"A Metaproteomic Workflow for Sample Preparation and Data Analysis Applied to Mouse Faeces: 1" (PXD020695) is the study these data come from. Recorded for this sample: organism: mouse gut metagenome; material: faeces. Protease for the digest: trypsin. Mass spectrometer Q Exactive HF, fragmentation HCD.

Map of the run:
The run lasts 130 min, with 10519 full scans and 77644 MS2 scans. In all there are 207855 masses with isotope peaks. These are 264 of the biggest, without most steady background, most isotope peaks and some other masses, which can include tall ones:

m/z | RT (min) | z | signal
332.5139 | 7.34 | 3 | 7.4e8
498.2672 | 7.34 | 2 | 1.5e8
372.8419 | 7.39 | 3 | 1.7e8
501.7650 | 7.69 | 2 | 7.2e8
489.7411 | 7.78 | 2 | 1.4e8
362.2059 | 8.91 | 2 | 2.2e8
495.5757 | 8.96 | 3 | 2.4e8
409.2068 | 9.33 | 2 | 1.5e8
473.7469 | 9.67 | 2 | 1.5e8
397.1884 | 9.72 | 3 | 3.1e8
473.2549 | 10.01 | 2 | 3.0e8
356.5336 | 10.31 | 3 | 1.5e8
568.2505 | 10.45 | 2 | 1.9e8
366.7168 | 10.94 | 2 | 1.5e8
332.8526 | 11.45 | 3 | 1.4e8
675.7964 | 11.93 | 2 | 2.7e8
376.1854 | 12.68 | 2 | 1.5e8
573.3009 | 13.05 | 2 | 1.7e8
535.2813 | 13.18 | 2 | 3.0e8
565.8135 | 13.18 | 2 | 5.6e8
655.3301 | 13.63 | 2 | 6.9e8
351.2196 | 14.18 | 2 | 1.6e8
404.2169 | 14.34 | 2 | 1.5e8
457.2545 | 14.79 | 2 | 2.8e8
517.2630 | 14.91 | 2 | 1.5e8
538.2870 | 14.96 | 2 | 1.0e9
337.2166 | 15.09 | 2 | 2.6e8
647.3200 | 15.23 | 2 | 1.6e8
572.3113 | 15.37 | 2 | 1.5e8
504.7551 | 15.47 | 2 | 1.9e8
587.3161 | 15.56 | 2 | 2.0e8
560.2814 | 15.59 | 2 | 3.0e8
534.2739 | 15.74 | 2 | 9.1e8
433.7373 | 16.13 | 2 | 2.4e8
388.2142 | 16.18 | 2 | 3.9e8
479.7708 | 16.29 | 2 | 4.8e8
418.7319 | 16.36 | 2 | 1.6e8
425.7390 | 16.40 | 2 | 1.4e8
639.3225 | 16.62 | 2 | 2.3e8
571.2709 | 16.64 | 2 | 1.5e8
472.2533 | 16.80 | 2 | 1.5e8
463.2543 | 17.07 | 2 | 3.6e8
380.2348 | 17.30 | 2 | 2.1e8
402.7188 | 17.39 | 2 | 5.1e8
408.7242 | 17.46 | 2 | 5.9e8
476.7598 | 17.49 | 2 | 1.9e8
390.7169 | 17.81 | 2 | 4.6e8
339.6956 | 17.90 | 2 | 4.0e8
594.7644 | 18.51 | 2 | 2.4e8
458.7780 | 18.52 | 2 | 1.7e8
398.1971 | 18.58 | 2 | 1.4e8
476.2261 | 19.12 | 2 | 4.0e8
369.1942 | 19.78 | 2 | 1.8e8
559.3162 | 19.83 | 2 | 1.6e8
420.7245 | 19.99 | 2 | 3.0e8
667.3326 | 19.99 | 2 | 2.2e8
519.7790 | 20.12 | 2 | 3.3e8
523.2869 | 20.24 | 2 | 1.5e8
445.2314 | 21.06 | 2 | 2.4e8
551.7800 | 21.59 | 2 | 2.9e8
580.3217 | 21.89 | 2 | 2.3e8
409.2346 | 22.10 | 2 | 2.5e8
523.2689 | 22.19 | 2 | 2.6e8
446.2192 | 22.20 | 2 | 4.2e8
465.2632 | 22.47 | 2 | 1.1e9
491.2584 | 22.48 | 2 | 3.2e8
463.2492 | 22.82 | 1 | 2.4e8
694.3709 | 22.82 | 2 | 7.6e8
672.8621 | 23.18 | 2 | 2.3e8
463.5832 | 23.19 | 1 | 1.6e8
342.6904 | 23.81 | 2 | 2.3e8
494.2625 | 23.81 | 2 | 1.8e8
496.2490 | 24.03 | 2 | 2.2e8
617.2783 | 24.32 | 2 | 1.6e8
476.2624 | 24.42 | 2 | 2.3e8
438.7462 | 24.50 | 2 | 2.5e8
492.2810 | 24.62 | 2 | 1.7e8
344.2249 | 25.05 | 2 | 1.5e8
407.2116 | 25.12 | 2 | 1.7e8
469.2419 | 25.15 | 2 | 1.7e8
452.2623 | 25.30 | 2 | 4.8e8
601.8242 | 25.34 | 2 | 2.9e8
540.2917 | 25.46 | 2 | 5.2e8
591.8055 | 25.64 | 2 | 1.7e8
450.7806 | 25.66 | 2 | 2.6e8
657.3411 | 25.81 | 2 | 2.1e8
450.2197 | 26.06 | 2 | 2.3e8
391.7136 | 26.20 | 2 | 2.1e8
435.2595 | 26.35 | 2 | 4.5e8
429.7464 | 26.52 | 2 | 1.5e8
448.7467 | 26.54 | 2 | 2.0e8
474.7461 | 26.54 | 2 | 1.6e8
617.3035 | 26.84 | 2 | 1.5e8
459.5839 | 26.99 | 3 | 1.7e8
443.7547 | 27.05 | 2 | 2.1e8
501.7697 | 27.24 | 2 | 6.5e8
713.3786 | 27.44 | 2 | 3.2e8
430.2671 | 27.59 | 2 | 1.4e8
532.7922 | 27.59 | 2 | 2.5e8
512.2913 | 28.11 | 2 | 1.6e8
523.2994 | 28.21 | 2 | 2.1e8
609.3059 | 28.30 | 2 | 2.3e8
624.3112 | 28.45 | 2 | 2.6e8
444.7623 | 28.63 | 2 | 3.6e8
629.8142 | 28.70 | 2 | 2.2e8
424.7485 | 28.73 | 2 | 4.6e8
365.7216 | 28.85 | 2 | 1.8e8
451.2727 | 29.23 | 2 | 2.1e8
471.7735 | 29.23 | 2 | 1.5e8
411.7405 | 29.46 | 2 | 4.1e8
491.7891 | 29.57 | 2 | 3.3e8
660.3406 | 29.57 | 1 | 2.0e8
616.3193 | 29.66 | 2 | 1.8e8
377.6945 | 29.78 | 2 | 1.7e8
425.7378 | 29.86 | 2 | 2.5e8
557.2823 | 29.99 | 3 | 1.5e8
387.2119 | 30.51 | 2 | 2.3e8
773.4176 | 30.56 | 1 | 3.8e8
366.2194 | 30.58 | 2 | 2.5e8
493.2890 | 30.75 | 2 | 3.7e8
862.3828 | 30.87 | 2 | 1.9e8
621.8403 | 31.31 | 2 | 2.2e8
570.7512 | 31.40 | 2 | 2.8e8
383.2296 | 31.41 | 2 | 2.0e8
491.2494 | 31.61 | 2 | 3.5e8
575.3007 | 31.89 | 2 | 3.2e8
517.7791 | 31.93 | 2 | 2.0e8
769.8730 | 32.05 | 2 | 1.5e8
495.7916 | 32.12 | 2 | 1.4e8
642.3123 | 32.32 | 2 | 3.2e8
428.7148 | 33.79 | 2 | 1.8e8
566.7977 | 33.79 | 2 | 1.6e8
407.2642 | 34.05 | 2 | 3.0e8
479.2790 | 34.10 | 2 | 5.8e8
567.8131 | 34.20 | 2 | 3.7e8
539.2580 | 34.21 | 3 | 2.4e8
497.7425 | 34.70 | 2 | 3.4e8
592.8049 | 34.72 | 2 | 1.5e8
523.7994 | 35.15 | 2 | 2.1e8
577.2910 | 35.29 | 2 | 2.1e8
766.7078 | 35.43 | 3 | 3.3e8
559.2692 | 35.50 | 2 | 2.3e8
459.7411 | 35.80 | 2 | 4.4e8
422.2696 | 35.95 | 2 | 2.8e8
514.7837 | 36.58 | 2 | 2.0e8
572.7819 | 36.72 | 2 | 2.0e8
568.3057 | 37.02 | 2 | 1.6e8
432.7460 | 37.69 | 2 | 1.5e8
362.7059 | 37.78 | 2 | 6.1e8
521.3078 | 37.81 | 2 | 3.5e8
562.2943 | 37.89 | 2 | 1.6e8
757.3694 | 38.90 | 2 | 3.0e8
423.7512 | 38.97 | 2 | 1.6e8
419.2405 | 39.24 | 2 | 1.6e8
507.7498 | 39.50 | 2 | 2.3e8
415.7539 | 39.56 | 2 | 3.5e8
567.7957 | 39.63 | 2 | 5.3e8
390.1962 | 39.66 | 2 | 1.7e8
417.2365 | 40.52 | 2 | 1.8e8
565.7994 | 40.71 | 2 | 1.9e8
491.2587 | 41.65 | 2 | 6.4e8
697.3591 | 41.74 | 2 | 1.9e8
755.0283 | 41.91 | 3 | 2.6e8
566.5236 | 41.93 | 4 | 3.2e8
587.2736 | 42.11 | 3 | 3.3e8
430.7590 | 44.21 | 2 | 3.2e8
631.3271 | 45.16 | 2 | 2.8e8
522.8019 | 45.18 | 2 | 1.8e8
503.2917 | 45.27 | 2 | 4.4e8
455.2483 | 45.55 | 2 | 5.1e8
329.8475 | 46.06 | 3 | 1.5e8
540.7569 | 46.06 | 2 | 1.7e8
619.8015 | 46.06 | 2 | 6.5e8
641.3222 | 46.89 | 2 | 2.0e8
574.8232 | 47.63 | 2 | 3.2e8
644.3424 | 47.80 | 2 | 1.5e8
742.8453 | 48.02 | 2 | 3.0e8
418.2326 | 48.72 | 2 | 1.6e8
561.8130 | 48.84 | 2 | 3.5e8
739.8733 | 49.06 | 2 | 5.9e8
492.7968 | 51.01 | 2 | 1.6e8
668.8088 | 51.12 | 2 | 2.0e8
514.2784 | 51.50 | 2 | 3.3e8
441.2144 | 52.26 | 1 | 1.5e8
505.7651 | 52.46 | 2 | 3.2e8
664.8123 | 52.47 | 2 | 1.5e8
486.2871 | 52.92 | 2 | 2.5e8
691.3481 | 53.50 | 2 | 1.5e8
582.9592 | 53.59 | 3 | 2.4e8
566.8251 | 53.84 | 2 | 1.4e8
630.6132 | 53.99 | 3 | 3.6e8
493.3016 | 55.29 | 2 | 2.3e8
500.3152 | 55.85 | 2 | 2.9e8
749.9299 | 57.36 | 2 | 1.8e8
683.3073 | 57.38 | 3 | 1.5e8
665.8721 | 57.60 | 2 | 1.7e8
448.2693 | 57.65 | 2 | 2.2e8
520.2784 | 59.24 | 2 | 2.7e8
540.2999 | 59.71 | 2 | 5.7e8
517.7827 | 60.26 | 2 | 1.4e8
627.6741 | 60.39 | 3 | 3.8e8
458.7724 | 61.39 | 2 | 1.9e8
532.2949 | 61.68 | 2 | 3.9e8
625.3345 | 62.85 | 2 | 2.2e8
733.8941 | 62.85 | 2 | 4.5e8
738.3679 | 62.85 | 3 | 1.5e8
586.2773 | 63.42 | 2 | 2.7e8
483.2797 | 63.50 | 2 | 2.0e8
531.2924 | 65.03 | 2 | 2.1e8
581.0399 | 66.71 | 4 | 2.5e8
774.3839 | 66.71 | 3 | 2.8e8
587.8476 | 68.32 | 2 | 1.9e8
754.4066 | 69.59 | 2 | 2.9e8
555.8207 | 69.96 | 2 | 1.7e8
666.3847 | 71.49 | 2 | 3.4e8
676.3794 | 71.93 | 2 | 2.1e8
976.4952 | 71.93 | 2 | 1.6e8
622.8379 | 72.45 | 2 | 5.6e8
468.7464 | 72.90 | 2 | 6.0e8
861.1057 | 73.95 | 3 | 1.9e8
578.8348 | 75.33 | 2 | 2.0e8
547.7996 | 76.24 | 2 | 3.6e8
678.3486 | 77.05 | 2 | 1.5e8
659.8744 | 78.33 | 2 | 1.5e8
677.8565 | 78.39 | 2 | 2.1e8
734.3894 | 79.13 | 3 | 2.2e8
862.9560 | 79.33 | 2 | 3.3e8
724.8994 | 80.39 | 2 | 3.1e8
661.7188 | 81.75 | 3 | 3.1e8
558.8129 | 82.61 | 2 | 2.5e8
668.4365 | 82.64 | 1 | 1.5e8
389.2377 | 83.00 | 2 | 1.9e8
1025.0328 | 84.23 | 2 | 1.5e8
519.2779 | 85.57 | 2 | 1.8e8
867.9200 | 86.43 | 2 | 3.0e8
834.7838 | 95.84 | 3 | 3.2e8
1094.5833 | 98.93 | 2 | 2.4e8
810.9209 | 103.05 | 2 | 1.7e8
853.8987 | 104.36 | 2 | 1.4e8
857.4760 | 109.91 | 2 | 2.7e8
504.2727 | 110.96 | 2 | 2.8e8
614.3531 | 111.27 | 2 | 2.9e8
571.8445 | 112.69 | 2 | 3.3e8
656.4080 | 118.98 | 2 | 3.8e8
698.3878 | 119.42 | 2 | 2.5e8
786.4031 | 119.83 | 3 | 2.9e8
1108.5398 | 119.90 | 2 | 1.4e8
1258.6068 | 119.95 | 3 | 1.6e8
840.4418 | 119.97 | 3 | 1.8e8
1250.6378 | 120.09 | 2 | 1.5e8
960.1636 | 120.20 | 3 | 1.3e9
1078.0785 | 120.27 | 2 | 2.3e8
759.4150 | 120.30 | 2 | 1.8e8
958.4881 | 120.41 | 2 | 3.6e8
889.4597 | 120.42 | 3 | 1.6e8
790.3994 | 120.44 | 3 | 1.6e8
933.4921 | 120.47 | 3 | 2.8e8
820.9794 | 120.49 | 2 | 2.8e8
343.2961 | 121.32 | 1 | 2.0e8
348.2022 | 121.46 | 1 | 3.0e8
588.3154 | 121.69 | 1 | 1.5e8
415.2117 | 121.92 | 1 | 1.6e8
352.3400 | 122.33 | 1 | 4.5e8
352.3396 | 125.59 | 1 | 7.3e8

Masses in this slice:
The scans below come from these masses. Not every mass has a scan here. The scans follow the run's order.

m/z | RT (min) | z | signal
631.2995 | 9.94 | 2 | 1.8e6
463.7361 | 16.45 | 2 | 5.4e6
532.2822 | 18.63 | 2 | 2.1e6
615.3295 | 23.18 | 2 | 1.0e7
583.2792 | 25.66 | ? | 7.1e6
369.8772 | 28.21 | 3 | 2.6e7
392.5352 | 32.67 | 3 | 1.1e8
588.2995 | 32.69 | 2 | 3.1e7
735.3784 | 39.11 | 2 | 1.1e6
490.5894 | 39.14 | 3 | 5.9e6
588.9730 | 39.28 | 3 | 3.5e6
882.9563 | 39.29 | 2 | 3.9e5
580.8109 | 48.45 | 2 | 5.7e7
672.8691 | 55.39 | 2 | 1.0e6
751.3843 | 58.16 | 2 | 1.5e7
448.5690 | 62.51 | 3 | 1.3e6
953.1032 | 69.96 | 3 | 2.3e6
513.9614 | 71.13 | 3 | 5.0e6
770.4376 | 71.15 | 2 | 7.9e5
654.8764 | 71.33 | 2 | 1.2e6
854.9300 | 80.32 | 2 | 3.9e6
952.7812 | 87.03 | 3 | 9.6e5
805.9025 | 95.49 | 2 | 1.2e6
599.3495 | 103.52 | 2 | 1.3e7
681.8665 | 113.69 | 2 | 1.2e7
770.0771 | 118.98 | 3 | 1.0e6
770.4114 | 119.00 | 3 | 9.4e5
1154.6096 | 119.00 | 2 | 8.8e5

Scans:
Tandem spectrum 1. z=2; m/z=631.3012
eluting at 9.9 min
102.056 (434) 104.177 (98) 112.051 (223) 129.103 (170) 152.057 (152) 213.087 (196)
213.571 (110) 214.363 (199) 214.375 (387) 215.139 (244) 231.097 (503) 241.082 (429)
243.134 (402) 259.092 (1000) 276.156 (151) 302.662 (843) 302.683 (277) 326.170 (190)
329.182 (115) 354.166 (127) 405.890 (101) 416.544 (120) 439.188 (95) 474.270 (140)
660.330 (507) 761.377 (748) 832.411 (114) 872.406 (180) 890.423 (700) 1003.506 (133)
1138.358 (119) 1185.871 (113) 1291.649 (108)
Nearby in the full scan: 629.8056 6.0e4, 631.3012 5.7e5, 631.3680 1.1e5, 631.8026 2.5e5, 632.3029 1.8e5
Peptide matches: no reliable match

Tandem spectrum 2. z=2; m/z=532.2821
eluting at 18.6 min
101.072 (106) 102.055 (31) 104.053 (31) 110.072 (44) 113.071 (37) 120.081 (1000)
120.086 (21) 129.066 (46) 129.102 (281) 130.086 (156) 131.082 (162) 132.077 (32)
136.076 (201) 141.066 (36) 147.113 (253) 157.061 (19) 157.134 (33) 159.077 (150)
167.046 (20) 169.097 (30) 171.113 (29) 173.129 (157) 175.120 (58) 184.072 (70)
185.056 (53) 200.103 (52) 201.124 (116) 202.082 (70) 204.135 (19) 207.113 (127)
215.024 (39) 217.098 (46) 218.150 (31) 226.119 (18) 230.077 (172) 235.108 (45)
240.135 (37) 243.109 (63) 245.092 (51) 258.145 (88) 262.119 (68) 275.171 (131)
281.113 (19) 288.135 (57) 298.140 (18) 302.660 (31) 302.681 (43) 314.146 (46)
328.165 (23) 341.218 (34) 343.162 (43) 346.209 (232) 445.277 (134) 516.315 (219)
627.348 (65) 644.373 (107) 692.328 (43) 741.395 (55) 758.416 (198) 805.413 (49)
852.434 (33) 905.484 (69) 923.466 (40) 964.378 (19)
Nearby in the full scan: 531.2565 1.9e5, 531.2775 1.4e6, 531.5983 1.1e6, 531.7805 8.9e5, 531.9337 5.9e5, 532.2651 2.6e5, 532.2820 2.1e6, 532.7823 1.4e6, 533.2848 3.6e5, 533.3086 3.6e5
Peptide matches:
1) ASFNQAVAGAK [0.99]
Annotation: immonium Q (101.072), immonium F (120.081), internal AG (129.066), y1-H2O (129.102), y1-NH3 (130.086), a2 (131.082), b2-H2O (141.066), y1 (147.113), b2 (159.077), internal AV (171.113), internal QA (200.103), y2-NH3 (201.124), internal SF-CO (207.113), internal SF-H2O (217.098), y2 (218.150), internal SF (235.108), internal NQ (243.109), y3-NH3 (258.145), internal FN (262.119), y3 (275.171), b3-H2O (288.135), internal NQA (314.146), y4 (346.209), y5 (445.277), y6 (516.315), y7-NH3 (627.348), y7 (644.373), y8-NH3 (741.395), y8 (758.416), y9 (905.484)

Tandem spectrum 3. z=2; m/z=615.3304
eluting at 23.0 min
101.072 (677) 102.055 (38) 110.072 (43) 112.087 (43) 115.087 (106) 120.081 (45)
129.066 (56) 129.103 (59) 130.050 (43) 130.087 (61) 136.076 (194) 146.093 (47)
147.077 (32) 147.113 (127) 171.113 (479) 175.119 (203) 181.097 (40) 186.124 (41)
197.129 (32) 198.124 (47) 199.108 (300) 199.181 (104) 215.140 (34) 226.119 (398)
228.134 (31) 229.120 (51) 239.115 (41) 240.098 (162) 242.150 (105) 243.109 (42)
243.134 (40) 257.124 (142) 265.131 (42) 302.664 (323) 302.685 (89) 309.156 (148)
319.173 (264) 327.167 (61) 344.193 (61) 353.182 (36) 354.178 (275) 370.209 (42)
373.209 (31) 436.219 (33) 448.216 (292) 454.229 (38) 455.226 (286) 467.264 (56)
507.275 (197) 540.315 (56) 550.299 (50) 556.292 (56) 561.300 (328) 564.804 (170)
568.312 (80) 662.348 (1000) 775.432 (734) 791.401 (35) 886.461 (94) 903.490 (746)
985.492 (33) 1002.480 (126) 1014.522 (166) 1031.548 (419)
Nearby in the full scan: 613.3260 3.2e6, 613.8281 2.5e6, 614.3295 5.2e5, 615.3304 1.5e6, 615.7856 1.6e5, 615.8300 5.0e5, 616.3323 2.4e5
Peptide matches:
1) TPQQITIEGSR [0.99]
Annotation: immonium Q (101.072), immonium E (102.055), immonium R-NH3 (112.087), a2 (171.113), y1 (175.119), b2-H2O (181.097), internal IT-H2O (197.129), internal PQ-CO (198.124), b2 (199.108), internal IT (215.140), internal PQ (226.119), internal QI (242.150), internal IE (243.134), internal QQ (257.124), b3-H2O (309.156), y3 (319.173), b3 (327.167), internal PQQ (354.178), internal QQI (370.209), y4 (448.216), b4 (455.226), internal PQQI (467.264), y9-H2O 2+ (507.275), a5 (540.315), b5-H2O (550.299), y10-NH3 2+ (556.292), y5 (561.300), y10 2+ (564.804), b5 (568.312), y6 (662.348), y7 (775.432), y8-NH3 (886.461), y8 (903.490), y9-NH3 (1014.522), y9 (1031.548)

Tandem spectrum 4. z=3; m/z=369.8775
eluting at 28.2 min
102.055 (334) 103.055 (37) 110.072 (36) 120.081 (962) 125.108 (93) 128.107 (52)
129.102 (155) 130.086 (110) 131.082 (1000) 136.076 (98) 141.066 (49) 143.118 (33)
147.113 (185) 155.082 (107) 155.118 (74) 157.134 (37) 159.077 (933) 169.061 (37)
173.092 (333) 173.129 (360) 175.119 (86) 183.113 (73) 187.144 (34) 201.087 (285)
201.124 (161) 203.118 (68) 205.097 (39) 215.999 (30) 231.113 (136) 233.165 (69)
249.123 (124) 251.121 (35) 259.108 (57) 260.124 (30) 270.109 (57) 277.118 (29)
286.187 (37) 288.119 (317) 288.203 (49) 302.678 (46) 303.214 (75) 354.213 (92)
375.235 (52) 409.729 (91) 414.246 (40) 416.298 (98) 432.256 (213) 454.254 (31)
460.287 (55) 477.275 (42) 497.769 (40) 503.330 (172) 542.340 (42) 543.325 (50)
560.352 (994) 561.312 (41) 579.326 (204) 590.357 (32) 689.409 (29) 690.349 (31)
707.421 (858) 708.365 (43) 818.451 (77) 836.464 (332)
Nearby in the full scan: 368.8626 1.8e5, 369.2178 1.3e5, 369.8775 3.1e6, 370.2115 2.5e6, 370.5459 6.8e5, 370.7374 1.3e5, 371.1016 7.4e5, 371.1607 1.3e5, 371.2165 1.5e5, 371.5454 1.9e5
Peptide matches:
1) LSAEFGSLRK [0.99]
Annotation: immonium E (102.055), immonium F (120.081), y1-H2O (129.102), y1-NH3 (130.086), internal SA-CO (131.082), internal SA-H2O (141.066), y1 (147.113), internal SA (159.077), internal AE-CO (173.092), a2 (173.129), b2-H2O (183.113), internal AE (201.087), b2 (201.124), internal FG (205.097), internal EF-CO (249.123), internal EF-H2O (259.108), internal SAE-H2O (270.109), internal EF (277.118), y2-NH3 (286.187), internal SAE (288.119), y2 (303.214), y6 2+ (354.213), y7-H2O 2+ (409.729), internal GSLR (414.246), y3 (416.298), y8 2+ (454.254), y9 2+ (497.769), y4 (503.330), y5-H2O (542.340), y5-NH3 (543.325), y5 (560.352), y6-H2O (689.409), y6 (707.421), y7-H2O (818.451), y7 (836.464)

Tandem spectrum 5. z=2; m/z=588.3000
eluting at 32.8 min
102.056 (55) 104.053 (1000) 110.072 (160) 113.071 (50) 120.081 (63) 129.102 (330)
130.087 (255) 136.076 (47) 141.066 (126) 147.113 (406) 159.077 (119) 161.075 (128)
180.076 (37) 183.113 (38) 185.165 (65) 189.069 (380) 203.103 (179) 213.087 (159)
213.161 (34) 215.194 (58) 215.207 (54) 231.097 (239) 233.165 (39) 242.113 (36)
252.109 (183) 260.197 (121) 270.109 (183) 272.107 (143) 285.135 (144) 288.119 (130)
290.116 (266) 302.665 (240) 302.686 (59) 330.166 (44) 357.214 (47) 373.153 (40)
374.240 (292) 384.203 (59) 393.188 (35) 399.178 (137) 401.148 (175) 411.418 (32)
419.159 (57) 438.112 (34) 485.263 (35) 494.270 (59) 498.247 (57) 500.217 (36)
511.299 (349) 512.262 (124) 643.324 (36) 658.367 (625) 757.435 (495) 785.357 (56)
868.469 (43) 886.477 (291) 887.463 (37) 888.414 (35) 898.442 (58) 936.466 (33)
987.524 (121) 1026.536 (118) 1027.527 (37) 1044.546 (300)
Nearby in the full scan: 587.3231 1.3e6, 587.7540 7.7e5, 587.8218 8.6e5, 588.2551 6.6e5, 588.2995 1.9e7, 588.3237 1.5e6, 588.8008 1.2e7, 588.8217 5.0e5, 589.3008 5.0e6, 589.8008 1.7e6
Peptide matches:
1) MGTEVFHNLK [0.99]
Annotation: immonium E (102.056), immonium M (104.053), immonium H (110.072), immonium F (120.081), y1-H2O (129.102), y1-NH3 (130.087), internal GT-H2O (141.066), y1 (147.113), internal GT (159.077), a2 (161.075), b2 (189.069), internal TE-CO (203.103), internal TE-H2O (213.087), internal TE (231.097), internal HN (252.109), y2 (260.197), internal GTE-H2O (270.109), b3-H2O (272.107), internal FH (285.135), internal GTE (288.119), b3 (290.116), internal TEV (330.166), y3-NH3 (357.214), y3 (374.240), internal VFH (384.203), internal FHN (399.178), b4-H2O (401.148), b4 (419.159), y8-H2O 2+ (485.263), y8 2+ (494.270), internal VFHN (498.247), b5-H2O (500.217), y4 (511.299), internal FHNL (512.262), y5 (658.367), y6 (757.435), y7-H2O (868.469), y7 (886.477), y8 (987.524), y9-H2O (1026.536), y9-NH3 (1027.527), y9 (1044.546)

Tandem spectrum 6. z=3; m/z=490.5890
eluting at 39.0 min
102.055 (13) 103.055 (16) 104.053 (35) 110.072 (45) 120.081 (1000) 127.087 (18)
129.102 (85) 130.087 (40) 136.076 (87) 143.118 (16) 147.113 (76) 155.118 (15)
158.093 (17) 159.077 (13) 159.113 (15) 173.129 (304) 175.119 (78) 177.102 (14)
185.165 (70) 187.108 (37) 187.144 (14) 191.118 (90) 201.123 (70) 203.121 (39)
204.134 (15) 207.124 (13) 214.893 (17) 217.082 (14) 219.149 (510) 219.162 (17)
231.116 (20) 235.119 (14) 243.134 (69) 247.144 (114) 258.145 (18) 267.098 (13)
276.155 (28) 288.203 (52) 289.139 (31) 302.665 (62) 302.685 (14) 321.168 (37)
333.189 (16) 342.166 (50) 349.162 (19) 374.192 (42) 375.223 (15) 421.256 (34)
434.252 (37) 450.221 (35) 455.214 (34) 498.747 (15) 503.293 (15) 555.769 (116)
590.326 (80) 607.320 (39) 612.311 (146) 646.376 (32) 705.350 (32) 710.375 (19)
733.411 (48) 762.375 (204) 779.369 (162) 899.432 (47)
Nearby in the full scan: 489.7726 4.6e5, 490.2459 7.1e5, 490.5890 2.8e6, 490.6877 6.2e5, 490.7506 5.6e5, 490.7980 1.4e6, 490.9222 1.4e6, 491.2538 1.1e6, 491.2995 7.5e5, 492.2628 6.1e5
Peptide matches:
1) FVIGGPHGDSGLTGR [0.99]
Annotation: immonium H (110.072), immonium F (120.081), y1-NH3 (158.093), internal TG (159.077), y1 (175.119), internal PH-CO (207.124), a2 (219.149), internal PH (235.119), b2 (247.144), internal SGL (258.145), y3 (333.189), internal GGPH (349.162), y9 2+ (450.221), y10 2+ (498.747), y5 (503.293), y12 2+ (555.769), y6 (590.326), y13 2+ (612.311), y7 (705.350), y8 (762.375), y9 (899.432)

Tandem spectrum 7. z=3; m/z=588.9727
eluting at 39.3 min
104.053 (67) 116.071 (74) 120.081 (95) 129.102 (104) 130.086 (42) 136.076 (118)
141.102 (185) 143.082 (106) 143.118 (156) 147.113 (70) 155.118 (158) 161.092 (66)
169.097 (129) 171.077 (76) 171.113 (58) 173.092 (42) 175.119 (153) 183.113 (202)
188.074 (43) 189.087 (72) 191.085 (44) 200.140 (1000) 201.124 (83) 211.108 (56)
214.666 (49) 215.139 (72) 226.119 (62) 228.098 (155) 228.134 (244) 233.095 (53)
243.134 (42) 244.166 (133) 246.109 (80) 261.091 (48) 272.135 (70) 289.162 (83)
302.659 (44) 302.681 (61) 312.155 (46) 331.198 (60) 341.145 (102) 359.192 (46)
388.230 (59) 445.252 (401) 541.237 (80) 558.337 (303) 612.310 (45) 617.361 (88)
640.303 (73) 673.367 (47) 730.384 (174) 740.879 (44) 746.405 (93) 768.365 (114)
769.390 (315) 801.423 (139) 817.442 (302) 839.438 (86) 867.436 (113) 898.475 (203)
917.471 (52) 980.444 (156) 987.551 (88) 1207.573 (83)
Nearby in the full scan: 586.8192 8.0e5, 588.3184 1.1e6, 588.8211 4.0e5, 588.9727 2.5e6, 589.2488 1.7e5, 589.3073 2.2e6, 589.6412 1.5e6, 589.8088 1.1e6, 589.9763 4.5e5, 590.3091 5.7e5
Peptide matches:
1) NLGPDRDVPAGDIGVGGR [0.99]
Annotation: internal PA-CO (141.102), internal LG-CO (143.118), internal PA (169.097), internal LG (171.113), y1 (175.119), a2 (200.140), b2-NH3 (211.108), internal PAG (226.119), b2 (228.134), y3-NH3 (272.135), y3 (289.162), internal DVP (312.155), internal PAGD (341.145), y4 (388.230), y5 (445.252), y6 (558.337), y7 (673.367), y8 (730.384), y15 2+ (740.879), b7 (768.365), y16 2+ (769.390), y9 (801.423), a8 (839.438), b8 (867.436), y10 (898.475), b12 (1207.573)

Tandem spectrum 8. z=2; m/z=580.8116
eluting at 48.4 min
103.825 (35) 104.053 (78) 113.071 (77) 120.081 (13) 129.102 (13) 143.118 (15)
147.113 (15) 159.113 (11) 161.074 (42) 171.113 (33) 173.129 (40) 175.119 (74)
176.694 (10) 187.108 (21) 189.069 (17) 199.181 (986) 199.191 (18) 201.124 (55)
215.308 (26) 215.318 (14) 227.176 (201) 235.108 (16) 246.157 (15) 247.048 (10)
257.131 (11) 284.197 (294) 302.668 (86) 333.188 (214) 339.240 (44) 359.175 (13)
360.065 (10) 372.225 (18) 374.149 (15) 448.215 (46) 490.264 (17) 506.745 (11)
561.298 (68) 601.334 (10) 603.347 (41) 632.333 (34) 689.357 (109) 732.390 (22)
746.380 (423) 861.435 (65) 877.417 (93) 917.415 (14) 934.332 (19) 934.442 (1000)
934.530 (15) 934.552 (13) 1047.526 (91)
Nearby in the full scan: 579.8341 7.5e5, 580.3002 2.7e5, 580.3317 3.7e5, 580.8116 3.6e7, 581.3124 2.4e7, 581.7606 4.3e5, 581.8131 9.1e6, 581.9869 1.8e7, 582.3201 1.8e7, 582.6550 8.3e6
Peptide matches:
1) IIGMGGALDSAR [0.99]
Annotation: immonium M (104.053), internal IG-CO (143.118), internal GM-CO (161.074), internal IG (171.113), y1 (175.119), internal GM (189.069), a2 (199.181), b2 (227.176), y2 (246.157), b3 (284.197), y3 (333.188), internal IGMG (359.175), y4 (448.215), y5 (561.298), y6 (632.333), y7 (689.357), y8 (746.380), y9 (877.417), y10-NH3 (917.415), y10 (934.442), y11 (1047.526)

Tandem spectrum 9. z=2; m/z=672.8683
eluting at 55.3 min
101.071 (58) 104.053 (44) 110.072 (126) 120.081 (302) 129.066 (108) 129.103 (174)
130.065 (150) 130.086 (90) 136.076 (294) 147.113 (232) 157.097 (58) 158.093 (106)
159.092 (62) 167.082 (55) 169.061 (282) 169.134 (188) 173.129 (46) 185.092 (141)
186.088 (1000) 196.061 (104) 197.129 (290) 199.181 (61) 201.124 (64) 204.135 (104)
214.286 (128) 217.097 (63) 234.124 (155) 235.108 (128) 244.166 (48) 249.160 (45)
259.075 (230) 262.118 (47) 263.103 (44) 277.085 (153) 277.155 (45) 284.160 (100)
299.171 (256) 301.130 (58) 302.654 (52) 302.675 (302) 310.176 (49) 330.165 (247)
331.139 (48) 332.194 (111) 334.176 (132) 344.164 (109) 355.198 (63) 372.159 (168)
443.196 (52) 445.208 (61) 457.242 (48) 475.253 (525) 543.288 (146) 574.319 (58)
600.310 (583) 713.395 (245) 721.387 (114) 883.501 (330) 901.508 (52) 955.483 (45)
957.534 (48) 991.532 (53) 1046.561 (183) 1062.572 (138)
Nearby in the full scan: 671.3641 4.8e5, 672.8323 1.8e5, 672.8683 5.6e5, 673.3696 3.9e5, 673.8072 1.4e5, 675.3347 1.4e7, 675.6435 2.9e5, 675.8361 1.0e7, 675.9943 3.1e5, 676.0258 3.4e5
Peptide matches:
1) GQIYGLLGPNGAGK [0.50]
2) GQLYGLIGPNGAGK [0.50]
I/L variants: identical fragment masses.
Annotation, assuming the first: immonium Q (101.071), internal GA (129.066), y1-H2O (129.103), y1-NH3 (130.086), immonium Y (136.076), y1 (147.113), a2 (158.093), b2-NH3 (169.061), b2 (186.088), y2 (204.135), internal IY-CO (249.160), internal IY (277.155), b3 (299.171), y4 (332.194), internal IYG (334.176), b4-NH3 (445.208), y6 (543.288), y7 (600.310), y8 (713.395), y10 (883.501), y11 (1046.561)

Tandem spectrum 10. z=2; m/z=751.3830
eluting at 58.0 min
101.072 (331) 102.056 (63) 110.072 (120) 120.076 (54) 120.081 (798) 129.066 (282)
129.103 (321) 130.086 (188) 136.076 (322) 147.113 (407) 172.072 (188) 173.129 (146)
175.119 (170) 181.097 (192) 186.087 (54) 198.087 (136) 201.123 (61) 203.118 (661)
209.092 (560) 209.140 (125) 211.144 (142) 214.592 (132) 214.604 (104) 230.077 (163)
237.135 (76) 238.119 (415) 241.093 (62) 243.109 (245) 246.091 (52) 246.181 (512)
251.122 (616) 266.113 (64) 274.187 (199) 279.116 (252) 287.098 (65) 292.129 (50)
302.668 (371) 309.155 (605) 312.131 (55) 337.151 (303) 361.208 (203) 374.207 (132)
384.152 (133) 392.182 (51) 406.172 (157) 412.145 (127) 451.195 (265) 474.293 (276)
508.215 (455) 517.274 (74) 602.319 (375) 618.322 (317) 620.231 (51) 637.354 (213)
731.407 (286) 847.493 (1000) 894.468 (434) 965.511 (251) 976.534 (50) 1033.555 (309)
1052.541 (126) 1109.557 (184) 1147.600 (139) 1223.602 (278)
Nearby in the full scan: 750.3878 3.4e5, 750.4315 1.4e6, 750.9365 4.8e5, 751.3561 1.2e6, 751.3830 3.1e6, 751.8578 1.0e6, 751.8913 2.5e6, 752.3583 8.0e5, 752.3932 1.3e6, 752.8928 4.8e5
Peptide matches:
1) EPGANGEPLYLDVK [0.99]
Annotation: a1 (102.056), y1-H2O (129.103), y1-NH3 (130.086), immonium Y (136.076), y1 (147.113), b2-H2O (209.092), internal GAN (243.109), y2 (246.181), b3-H2O (266.113), b4-H2O (337.151), y3 (361.208), internal PLY (374.207), internal YLD (392.182), b5-H2O (451.195), y4 (474.293), b6-H2O (508.215), internal PLYLD (602.319), y5 (637.354), y7 (847.493), y8 (976.534), y9 (1033.555), y10 (1147.600)

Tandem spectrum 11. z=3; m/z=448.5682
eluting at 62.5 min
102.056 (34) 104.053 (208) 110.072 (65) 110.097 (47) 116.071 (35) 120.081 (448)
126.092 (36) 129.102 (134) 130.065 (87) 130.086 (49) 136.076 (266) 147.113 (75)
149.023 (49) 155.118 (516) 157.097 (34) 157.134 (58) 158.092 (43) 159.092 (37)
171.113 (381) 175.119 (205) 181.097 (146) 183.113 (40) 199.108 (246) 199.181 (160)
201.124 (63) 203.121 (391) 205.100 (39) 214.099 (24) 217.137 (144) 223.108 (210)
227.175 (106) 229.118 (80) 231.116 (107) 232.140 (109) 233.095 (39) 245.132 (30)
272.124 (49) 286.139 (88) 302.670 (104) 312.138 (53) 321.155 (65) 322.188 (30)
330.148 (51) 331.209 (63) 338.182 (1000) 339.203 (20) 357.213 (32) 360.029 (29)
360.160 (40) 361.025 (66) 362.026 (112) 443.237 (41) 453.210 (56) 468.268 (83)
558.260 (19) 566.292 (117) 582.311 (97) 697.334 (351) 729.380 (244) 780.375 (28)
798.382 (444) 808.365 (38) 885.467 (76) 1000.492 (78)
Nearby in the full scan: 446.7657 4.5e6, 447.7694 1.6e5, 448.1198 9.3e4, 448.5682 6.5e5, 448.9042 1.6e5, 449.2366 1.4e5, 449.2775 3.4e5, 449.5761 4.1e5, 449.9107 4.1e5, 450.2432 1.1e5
Peptide matches:
1) VMLDGVFNHVGR [0.99]
Annotation: immonium M (104.053), immonium H (110.072), immonium F (120.081), y1-NH3 (158.092), y1 (175.119), a2 (203.121), b2 (231.116), y2 (232.140), internal DGV (272.124), internal LDG (286.139), y3 (331.209), internal MLD (360.160), y8 2+ (443.237), y4 (468.268), y5 (582.311), y6 (729.380), y8 (885.467), y9 (1000.492)

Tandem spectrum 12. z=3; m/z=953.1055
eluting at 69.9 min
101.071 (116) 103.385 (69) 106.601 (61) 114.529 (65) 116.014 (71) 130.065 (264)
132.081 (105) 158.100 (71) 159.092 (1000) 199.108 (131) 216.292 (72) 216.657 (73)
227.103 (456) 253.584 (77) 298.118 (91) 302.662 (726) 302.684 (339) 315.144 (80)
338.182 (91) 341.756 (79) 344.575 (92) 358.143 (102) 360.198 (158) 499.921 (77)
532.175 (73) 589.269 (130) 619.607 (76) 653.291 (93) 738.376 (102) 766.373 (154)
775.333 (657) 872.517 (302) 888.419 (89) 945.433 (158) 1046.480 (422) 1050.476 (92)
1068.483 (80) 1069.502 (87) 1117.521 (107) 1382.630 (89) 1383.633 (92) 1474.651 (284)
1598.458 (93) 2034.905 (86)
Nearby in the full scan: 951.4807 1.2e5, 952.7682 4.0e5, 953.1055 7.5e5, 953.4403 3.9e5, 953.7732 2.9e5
Peptide matches:
1) SLHEDAISNTWQPEMATGIGENDANR at M+1 [0.90]
Annotation: immonium Q (101.071), immonium W (159.092), internal PE-CO (199.108), internal PE (227.103), internal WQ (315.144), b3 (338.182), internal PEM (358.143), y3 (360.198), y5 (589.269), b6 (653.291), a7 (738.376), b7 (766.373), y7 (775.333), y8 (888.419), y9 (945.433), y10 (1046.480), b10-H2O (1050.476), b10 (1068.483), y11 (1117.521), b12 (1382.630), b12 iso1 (1383.633), y14 (1474.651)

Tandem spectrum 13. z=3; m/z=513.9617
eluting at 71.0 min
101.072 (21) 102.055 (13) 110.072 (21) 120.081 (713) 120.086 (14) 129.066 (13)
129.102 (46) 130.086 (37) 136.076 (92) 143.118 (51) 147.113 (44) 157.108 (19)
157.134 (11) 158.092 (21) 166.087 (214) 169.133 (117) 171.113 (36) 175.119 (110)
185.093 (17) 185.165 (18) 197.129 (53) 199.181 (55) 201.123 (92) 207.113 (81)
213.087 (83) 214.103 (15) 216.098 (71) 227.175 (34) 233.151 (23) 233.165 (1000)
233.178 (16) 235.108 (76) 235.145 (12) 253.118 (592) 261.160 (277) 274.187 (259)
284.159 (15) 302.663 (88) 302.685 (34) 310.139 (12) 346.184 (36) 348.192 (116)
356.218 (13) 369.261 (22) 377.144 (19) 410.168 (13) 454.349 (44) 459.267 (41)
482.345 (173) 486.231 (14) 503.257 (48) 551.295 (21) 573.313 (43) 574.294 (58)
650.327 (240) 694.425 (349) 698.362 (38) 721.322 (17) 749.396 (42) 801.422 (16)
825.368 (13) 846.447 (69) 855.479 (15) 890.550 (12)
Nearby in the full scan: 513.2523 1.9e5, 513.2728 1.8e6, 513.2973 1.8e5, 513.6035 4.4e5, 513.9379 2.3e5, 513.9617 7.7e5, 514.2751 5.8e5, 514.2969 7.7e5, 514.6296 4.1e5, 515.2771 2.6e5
Peptide matches:
1) RVILPDPVFNDVR [0.99]
Annotation: b2-NH3 2+ (120.081), y1-H2O (157.108), y1-NH3 (158.092), internal PV-CO (169.133), y1 (175.119), internal PD-CO (185.093), internal PV (197.129), internal IL-CO (199.181), internal PD (213.087), internal IL (227.175), b4-NH3 2+ (233.165), y2 (274.187), internal PDP (310.139), b3 (369.261), internal FND (377.144), a4 (454.349), b4 (482.345), y4-NH3 (486.231), y4 (503.257), y5 (650.327), b6 (694.425), y6 (749.396), y7 (846.447), b8 (890.550)

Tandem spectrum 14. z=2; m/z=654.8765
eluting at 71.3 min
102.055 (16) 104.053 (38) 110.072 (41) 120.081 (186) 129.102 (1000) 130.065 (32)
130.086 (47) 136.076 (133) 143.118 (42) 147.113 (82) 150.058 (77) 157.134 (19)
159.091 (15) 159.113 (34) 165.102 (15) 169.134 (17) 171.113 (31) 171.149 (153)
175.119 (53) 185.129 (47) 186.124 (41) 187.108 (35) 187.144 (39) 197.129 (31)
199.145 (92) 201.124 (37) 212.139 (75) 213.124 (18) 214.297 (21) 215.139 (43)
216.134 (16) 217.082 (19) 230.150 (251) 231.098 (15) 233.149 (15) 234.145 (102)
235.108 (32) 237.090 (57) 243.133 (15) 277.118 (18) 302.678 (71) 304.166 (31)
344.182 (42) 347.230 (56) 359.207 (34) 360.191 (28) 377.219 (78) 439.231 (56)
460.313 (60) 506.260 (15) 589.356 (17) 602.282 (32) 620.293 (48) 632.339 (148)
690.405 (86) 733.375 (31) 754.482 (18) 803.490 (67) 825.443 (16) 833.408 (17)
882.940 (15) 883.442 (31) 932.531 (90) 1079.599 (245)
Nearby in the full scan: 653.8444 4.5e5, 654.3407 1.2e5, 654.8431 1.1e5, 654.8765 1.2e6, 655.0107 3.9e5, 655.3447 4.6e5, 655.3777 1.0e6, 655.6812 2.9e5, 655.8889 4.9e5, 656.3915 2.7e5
Peptide matches:
1) KTFISE[Methyl]EILSK [0.80]
2) KTFISEE[Methyl]ILSK [0.05]
Positional isomers that this scan does not fully resolve.
Annotation, assuming the first: immonium E (102.055), immonium F (120.081), y1-H2O (129.102), y1-NH3 (130.086), y1 (147.113), b2-H2O (212.139), b2-NH3 (213.124), y2-H2O (216.134), b2 (230.150), y2 (234.145), internal ISE[Methyl] (344.182), y3 (347.230), b3-H2O (359.207), b3-NH3 (360.191), b3 (377.219), y4 (460.313), y5 (589.356), y8 (932.531), y9 (1079.599)

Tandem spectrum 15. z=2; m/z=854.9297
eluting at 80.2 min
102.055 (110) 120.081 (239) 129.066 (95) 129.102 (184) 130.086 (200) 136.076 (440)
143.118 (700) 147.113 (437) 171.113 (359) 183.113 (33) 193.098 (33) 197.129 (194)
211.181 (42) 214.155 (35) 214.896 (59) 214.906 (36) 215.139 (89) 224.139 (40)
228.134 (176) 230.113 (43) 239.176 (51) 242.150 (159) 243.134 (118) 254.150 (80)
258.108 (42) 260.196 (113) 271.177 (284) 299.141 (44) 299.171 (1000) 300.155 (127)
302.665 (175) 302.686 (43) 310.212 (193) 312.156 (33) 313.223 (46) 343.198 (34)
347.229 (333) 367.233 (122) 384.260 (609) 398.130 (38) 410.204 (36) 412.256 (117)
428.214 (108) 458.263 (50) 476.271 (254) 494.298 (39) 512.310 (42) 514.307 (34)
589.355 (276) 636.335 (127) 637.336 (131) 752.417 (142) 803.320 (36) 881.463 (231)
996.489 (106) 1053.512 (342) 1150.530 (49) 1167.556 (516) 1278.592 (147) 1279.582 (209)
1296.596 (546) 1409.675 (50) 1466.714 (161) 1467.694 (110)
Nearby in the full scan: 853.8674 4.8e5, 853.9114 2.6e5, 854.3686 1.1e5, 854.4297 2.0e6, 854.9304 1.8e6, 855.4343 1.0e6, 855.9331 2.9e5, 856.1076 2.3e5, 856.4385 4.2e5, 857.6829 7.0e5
Peptide matches:
1) AGIGIENGDEYLESIK at M+1 [0.99]
Annotation: immonium E (102.055), b2 (129.066), y1-H2O (129.102), y1-NH3 (130.086), immonium Y (136.076), internal GI-CO (143.118), y1 (147.113), internal GI (171.113), a3 (214.155), internal IE-CO (215.139), b3-H2O (224.139), internal GIG (228.134), b3 (242.150), internal IE (243.134), y2 (260.196), a4 (271.177), b4 (299.171), internal GIE (300.155), y3 (347.229), a5 (384.260), b5 (412.256), y4-H2O (458.263), y4 (476.271), y5 (589.355), b7-H2O (637.336), y6 (752.417), y7 (881.463), y8 (996.489), y9 (1053.512), y10-NH3 (1150.530), y10 (1167.556), y11-H2O (1278.592), y11 (1296.596), y12 (1409.675), y13 (1466.714)

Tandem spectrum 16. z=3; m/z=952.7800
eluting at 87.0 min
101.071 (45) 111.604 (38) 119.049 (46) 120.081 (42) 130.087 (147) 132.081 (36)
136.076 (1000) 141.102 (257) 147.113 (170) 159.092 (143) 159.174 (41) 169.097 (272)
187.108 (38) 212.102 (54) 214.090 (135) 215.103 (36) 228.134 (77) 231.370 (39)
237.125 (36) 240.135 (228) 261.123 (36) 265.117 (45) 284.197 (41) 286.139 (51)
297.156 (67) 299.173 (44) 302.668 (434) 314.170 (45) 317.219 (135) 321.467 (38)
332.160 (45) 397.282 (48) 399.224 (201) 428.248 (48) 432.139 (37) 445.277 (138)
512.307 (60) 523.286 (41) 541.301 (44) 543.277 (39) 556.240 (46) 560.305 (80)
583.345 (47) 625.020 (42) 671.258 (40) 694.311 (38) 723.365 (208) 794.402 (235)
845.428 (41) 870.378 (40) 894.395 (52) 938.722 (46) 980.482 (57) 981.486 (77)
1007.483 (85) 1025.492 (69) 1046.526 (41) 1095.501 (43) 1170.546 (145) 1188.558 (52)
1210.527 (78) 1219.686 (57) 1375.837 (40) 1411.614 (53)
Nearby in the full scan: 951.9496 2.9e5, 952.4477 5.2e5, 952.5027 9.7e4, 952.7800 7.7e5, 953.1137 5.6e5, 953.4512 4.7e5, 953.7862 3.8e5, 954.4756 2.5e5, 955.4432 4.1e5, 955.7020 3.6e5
Peptide matches:
1) YTYGPGATTIYPAAGGSDDWSYDQGIK at M+2 [0.90]
Annotation: immonium Q (101.071), y1-NH3 (130.087), immonium Y (136.076), internal PA-CO (141.102), y1 (147.113), immonium W (159.092), internal PA (169.097), internal GPG (212.102), a2 (237.125), internal PAA (240.135), internal YP (261.123), b2 (265.117), internal PAAG (297.156), internal QGI (299.173), y3 (317.219), internal YPA (332.160), y4-NH3 (428.248), y4 (445.277), internal PGATTI (541.301), y5-NH3 (543.277), y5 (560.305), y6 (723.365), b9-H2O (894.395), b10-H2O (1007.483), b10 (1025.492), b11-H2O (1170.546), b11 (1188.558)

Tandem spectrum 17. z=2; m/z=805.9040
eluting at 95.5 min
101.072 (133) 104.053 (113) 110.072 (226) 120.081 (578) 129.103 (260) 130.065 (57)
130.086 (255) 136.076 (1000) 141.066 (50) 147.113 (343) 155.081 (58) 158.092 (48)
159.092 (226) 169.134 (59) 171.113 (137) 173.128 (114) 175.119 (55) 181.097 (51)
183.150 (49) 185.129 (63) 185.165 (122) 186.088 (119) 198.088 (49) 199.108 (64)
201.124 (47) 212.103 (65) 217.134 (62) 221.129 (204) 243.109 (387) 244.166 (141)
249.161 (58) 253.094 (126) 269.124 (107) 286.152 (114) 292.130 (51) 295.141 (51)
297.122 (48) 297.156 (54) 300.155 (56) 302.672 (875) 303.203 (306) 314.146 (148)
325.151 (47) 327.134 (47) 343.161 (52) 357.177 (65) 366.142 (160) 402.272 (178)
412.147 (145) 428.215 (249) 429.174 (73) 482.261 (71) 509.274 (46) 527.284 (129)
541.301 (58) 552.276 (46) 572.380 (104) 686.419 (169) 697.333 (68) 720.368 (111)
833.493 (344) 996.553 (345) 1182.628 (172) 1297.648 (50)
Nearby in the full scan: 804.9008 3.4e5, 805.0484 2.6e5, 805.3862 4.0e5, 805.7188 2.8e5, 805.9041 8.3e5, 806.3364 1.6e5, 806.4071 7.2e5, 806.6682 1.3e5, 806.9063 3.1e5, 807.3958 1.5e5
Peptide matches:
1) AGNADWYFNGLVGVK [0.99]
Annotation: a2 (101.072), immonium F (120.081), y1-H2O (129.103), y1-NH3 (130.086), immonium Y (136.076), y1 (147.113), internal NA-CO (158.092), immonium W (159.092), internal GL (171.113), internal NA (186.088), b3 (243.109), a4 (286.152), b4-NH3 (297.122), y3 (303.203), b4 (314.146), y4 (402.272), b5-NH3 (412.147), b5 (429.174), y6 (572.380), y7 (686.419), y8 (833.493), y9 (996.553), y10 (1182.628), y11 (1297.648)

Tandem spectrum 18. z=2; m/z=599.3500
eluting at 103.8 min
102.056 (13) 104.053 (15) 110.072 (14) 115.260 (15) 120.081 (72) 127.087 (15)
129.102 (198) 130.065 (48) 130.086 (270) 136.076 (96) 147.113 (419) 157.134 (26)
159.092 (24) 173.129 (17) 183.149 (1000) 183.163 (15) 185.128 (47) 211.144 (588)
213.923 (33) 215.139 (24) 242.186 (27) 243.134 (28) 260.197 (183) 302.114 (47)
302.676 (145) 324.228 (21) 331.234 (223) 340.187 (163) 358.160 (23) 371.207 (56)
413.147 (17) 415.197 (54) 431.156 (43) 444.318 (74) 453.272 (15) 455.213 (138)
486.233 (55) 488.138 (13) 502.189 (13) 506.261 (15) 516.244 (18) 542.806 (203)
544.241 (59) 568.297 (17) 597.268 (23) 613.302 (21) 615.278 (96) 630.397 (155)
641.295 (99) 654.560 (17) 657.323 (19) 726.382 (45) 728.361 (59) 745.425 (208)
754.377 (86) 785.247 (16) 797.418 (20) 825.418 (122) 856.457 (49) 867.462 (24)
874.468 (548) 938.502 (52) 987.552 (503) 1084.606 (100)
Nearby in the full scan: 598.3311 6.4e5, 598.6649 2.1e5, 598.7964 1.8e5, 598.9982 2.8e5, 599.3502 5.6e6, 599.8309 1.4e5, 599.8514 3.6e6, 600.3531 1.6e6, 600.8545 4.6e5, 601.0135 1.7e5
Peptide matches:
1) LPLEDWIAIK [0.99]
Annotation: immonium E (102.056), y1-H2O (129.102), y1-NH3 (130.086), y1 (147.113), internal IA-CO (157.134), immonium W (159.092), a2 (183.149), internal IA (185.128), b2 (211.144), internal LE-CO (215.139), y2-H2O (242.186), internal LE (243.134), y2 (260.197), internal DW (302.114), b3 (324.228), y3 (331.234), internal PLE (340.187), internal LED (358.160), internal WIA (371.207), internal EDW-H2O (413.147), internal DWI (415.197), internal EDW (431.156), y4 (444.318), b4 (453.272), internal PLED (455.213), internal DWIA (486.233), y9 2+ (542.806), internal LEDW (544.241), b5 (568.297), y5 (630.397), internal PLEDW (641.295), a6 (726.382), y6 (745.425), b6 (754.377), y7-H2O (856.457), b7 (867.462), y7 (874.468), b8 (938.502), y8 (987.552), y9 (1084.606)

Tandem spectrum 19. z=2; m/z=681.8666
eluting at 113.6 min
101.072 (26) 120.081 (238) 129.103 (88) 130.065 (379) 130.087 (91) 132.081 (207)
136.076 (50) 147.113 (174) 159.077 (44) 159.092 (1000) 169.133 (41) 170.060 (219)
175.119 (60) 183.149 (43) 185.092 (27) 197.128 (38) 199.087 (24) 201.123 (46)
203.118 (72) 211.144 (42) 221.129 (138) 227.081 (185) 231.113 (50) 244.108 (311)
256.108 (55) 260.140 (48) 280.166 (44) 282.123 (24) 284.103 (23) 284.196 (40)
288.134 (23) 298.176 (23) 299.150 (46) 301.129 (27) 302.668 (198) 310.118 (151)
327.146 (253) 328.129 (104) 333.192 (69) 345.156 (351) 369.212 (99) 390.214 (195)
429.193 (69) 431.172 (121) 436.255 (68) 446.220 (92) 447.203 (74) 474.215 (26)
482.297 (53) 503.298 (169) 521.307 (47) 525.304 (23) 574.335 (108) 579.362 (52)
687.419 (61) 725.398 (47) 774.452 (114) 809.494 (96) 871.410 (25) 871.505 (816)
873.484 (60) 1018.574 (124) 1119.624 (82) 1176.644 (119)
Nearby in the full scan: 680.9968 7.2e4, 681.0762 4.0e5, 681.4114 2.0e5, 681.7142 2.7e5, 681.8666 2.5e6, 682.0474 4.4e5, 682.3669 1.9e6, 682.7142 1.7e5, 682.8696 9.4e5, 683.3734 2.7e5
Peptide matches:
1) WGTFPSLALGWK [0.99]
Annotation: immonium F (120.081), y1-H2O (129.103), y1-NH3 (130.087), y1 (147.113), internal GT (159.077), immonium W (159.092), internal PS (185.092), internal SL (201.123), b2 (244.108), internal PSL-H2O (280.166), internal PSL (298.176), b3-H2O (327.146), y2 (333.192), b3 (345.156), internal PSLA (369.212), y3 (390.214), y8 2+ (436.255), b4-H2O (474.215), internal PSLAL (482.297), y4 (503.298), y5 (574.335), y6 (687.419), y7 (774.452), y8 (871.505), y9 (1018.574), y10 (1119.624), y11 (1176.644)

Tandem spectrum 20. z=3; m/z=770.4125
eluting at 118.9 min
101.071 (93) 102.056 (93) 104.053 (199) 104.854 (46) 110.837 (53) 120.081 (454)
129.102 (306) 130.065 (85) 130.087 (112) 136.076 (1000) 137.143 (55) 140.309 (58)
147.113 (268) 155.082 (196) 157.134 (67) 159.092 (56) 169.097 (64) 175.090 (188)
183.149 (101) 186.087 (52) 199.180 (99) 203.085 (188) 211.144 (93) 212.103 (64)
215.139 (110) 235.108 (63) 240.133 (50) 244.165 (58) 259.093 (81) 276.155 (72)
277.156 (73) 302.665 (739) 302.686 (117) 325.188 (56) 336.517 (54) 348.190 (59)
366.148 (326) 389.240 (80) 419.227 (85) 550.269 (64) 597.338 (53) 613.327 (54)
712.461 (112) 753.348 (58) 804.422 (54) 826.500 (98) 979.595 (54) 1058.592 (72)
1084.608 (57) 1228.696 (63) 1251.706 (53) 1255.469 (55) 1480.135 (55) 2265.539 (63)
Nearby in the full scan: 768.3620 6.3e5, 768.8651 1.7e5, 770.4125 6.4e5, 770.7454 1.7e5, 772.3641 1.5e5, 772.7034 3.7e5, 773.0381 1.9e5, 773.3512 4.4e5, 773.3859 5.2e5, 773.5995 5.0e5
Peptide matches:
1) MAYIAYGVNPGLTMNPLLIEK at M+1 [0.98]
Annotation: immonium E (102.056), immonium M (104.053), y1-H2O (129.102), y1-NH3 (130.087), immonium Y (136.076), y1 (147.113), internal PG (155.082), a2 (175.090), internal PL-CO (183.149), b2 (203.085), internal PL (211.144), internal NP (212.103), internal LT (215.139), internal AY (235.108), y2 (276.155), internal YI (277.156), internal NPL (325.188), internal AYI (348.190), b3 (366.148), y3 (389.240), internal AYIA (419.227), b5 (550.269), y6 (712.461), y7 (826.500), y9 (1058.592), y11 (1228.696)

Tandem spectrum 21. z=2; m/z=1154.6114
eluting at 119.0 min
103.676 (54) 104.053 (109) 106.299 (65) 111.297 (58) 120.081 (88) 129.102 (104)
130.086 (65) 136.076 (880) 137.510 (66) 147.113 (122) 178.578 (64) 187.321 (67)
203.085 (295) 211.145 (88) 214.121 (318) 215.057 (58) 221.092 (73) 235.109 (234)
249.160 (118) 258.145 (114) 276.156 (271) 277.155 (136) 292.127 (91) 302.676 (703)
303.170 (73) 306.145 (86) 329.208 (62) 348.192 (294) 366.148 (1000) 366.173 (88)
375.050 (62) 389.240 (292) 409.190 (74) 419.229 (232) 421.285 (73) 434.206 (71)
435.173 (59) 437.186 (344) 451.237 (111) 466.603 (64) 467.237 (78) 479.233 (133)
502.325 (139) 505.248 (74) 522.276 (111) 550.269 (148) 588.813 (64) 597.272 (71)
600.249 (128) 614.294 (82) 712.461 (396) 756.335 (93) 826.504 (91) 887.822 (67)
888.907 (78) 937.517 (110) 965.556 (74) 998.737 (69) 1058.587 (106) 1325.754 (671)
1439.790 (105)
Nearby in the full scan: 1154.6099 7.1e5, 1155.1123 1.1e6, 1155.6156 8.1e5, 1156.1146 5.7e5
Peptide matches:
1) MAYIAYGVNPGLTMNPLLIEK [0.99]
Annotation: immonium M (104.053), y1-H2O (129.102), y1-NH3 (130.086), immonium Y (136.076), y1 (147.113), b2 (203.085), internal PL (211.145), internal YG (221.092), internal AY (235.109), internal YI-CO (249.160), y2-H2O (258.145), y2 (276.156), internal YI (277.155), internal AYG (292.127), internal AYI (348.192), b3 (366.148), y3 (389.240), internal AYIA (419.229), internal YGVN (434.206), a4 (451.237), b4 (479.233), y4 (502.325), a5 (522.276), b5 (550.269), internal PGLTMN (614.294), y6 (712.461), y7 (826.504), y9 (1058.587), y12 (1325.754), y13 (1439.790)

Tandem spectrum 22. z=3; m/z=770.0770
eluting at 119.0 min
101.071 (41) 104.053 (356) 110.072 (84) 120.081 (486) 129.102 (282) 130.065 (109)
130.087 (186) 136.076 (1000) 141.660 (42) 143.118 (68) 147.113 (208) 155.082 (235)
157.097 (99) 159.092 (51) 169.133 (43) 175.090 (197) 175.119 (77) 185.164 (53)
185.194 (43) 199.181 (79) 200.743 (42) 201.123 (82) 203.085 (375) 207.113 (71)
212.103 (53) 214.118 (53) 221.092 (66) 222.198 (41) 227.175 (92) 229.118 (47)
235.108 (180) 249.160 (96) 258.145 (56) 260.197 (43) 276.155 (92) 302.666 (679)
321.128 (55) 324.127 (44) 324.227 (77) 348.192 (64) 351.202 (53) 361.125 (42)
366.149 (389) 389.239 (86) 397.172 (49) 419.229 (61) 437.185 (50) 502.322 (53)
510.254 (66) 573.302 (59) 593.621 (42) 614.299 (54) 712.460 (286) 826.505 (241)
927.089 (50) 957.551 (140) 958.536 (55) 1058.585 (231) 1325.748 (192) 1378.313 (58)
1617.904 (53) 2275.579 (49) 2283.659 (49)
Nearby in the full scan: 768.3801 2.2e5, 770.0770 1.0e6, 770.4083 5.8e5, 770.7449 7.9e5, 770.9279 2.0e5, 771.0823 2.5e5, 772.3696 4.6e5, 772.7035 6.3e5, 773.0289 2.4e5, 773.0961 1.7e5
The same neutral mass as scan 21, at another charge and at about the same time. Recurring here: that scan's y1, y2, y3, y4, y6, y7, y9 and y12.
Peptide matches:
1) MAYIAYGVNPGLTMNPLLIEK [0.99]
Annotation: immonium M (104.053), y1-H2O (129.102), y1-NH3 (130.087), immonium Y (136.076), y1 (147.113), internal PG (155.082), internal GV (157.097), a2 (175.090), internal LL-CO (199.181), b2 (203.085), internal AY-CO (207.113), internal NP (212.103), internal VN (214.118), internal YG (221.092), internal LL (227.175), internal AY (235.108), y2-H2O (258.145), y2 (276.155), internal PLL (324.227), internal AYI (348.192), b3 (366.149), y3 (389.239), internal AYIA (419.229), y4 (502.322), internal PGLTMN (614.299), y6 (712.460), y7 (826.505), y8 (957.551), y9 (1058.585), y12 (1325.748)

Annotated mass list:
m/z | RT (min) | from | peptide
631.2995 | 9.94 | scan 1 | no label
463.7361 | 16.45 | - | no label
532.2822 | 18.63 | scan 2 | ASFNQAVAGAK
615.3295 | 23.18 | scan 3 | TPQQITIEGSR
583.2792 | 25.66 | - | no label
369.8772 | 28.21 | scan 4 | LSAEFGSLRK
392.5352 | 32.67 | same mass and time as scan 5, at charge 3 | MGTEVFHNLK
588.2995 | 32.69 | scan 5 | MGTEVFHNLK
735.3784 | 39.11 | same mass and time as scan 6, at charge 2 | FVIGGPHGDSGLTGR
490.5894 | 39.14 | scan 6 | FVIGGPHGDSGLTGR
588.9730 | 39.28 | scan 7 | NLGPDRDVPAGDIGVGGR
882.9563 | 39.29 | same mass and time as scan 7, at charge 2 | NLGPDRDVPAGDIGVGGR
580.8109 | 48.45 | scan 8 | IIGMGGALDSAR
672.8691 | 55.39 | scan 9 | GQIYGLLGPNGAGK (I or L uncertain)
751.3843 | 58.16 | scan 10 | EPGANGEPLYLDVK
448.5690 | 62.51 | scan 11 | VMLDGVFNHVGR
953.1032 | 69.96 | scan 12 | SLHEDAISNTWQPEMATGIGENDANR at M+1
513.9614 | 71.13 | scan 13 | RVILPDPVFNDVR
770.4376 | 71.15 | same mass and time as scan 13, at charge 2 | RVILPDPVFNDVR
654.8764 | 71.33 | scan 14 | KTFISE[Methyl]EILSK (site uncertain)
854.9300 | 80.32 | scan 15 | AGIGIENGDEYLESIK at M+1
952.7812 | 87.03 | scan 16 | YTYGPGATTIYPAAGGSDDWSYDQGIK at M+2
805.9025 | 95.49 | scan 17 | AGNADWYFNGLVGVK
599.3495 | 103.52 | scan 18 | LPLEDWIAIK
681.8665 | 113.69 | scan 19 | WGTFPSLALGWK
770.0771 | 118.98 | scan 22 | MAYIAYGVNPGLTMNPLLIEK
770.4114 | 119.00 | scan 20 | MAYIAYGVNPGLTMNPLLIEK at M+1
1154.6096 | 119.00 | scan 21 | MAYIAYGVNPGLTMNPLLIEK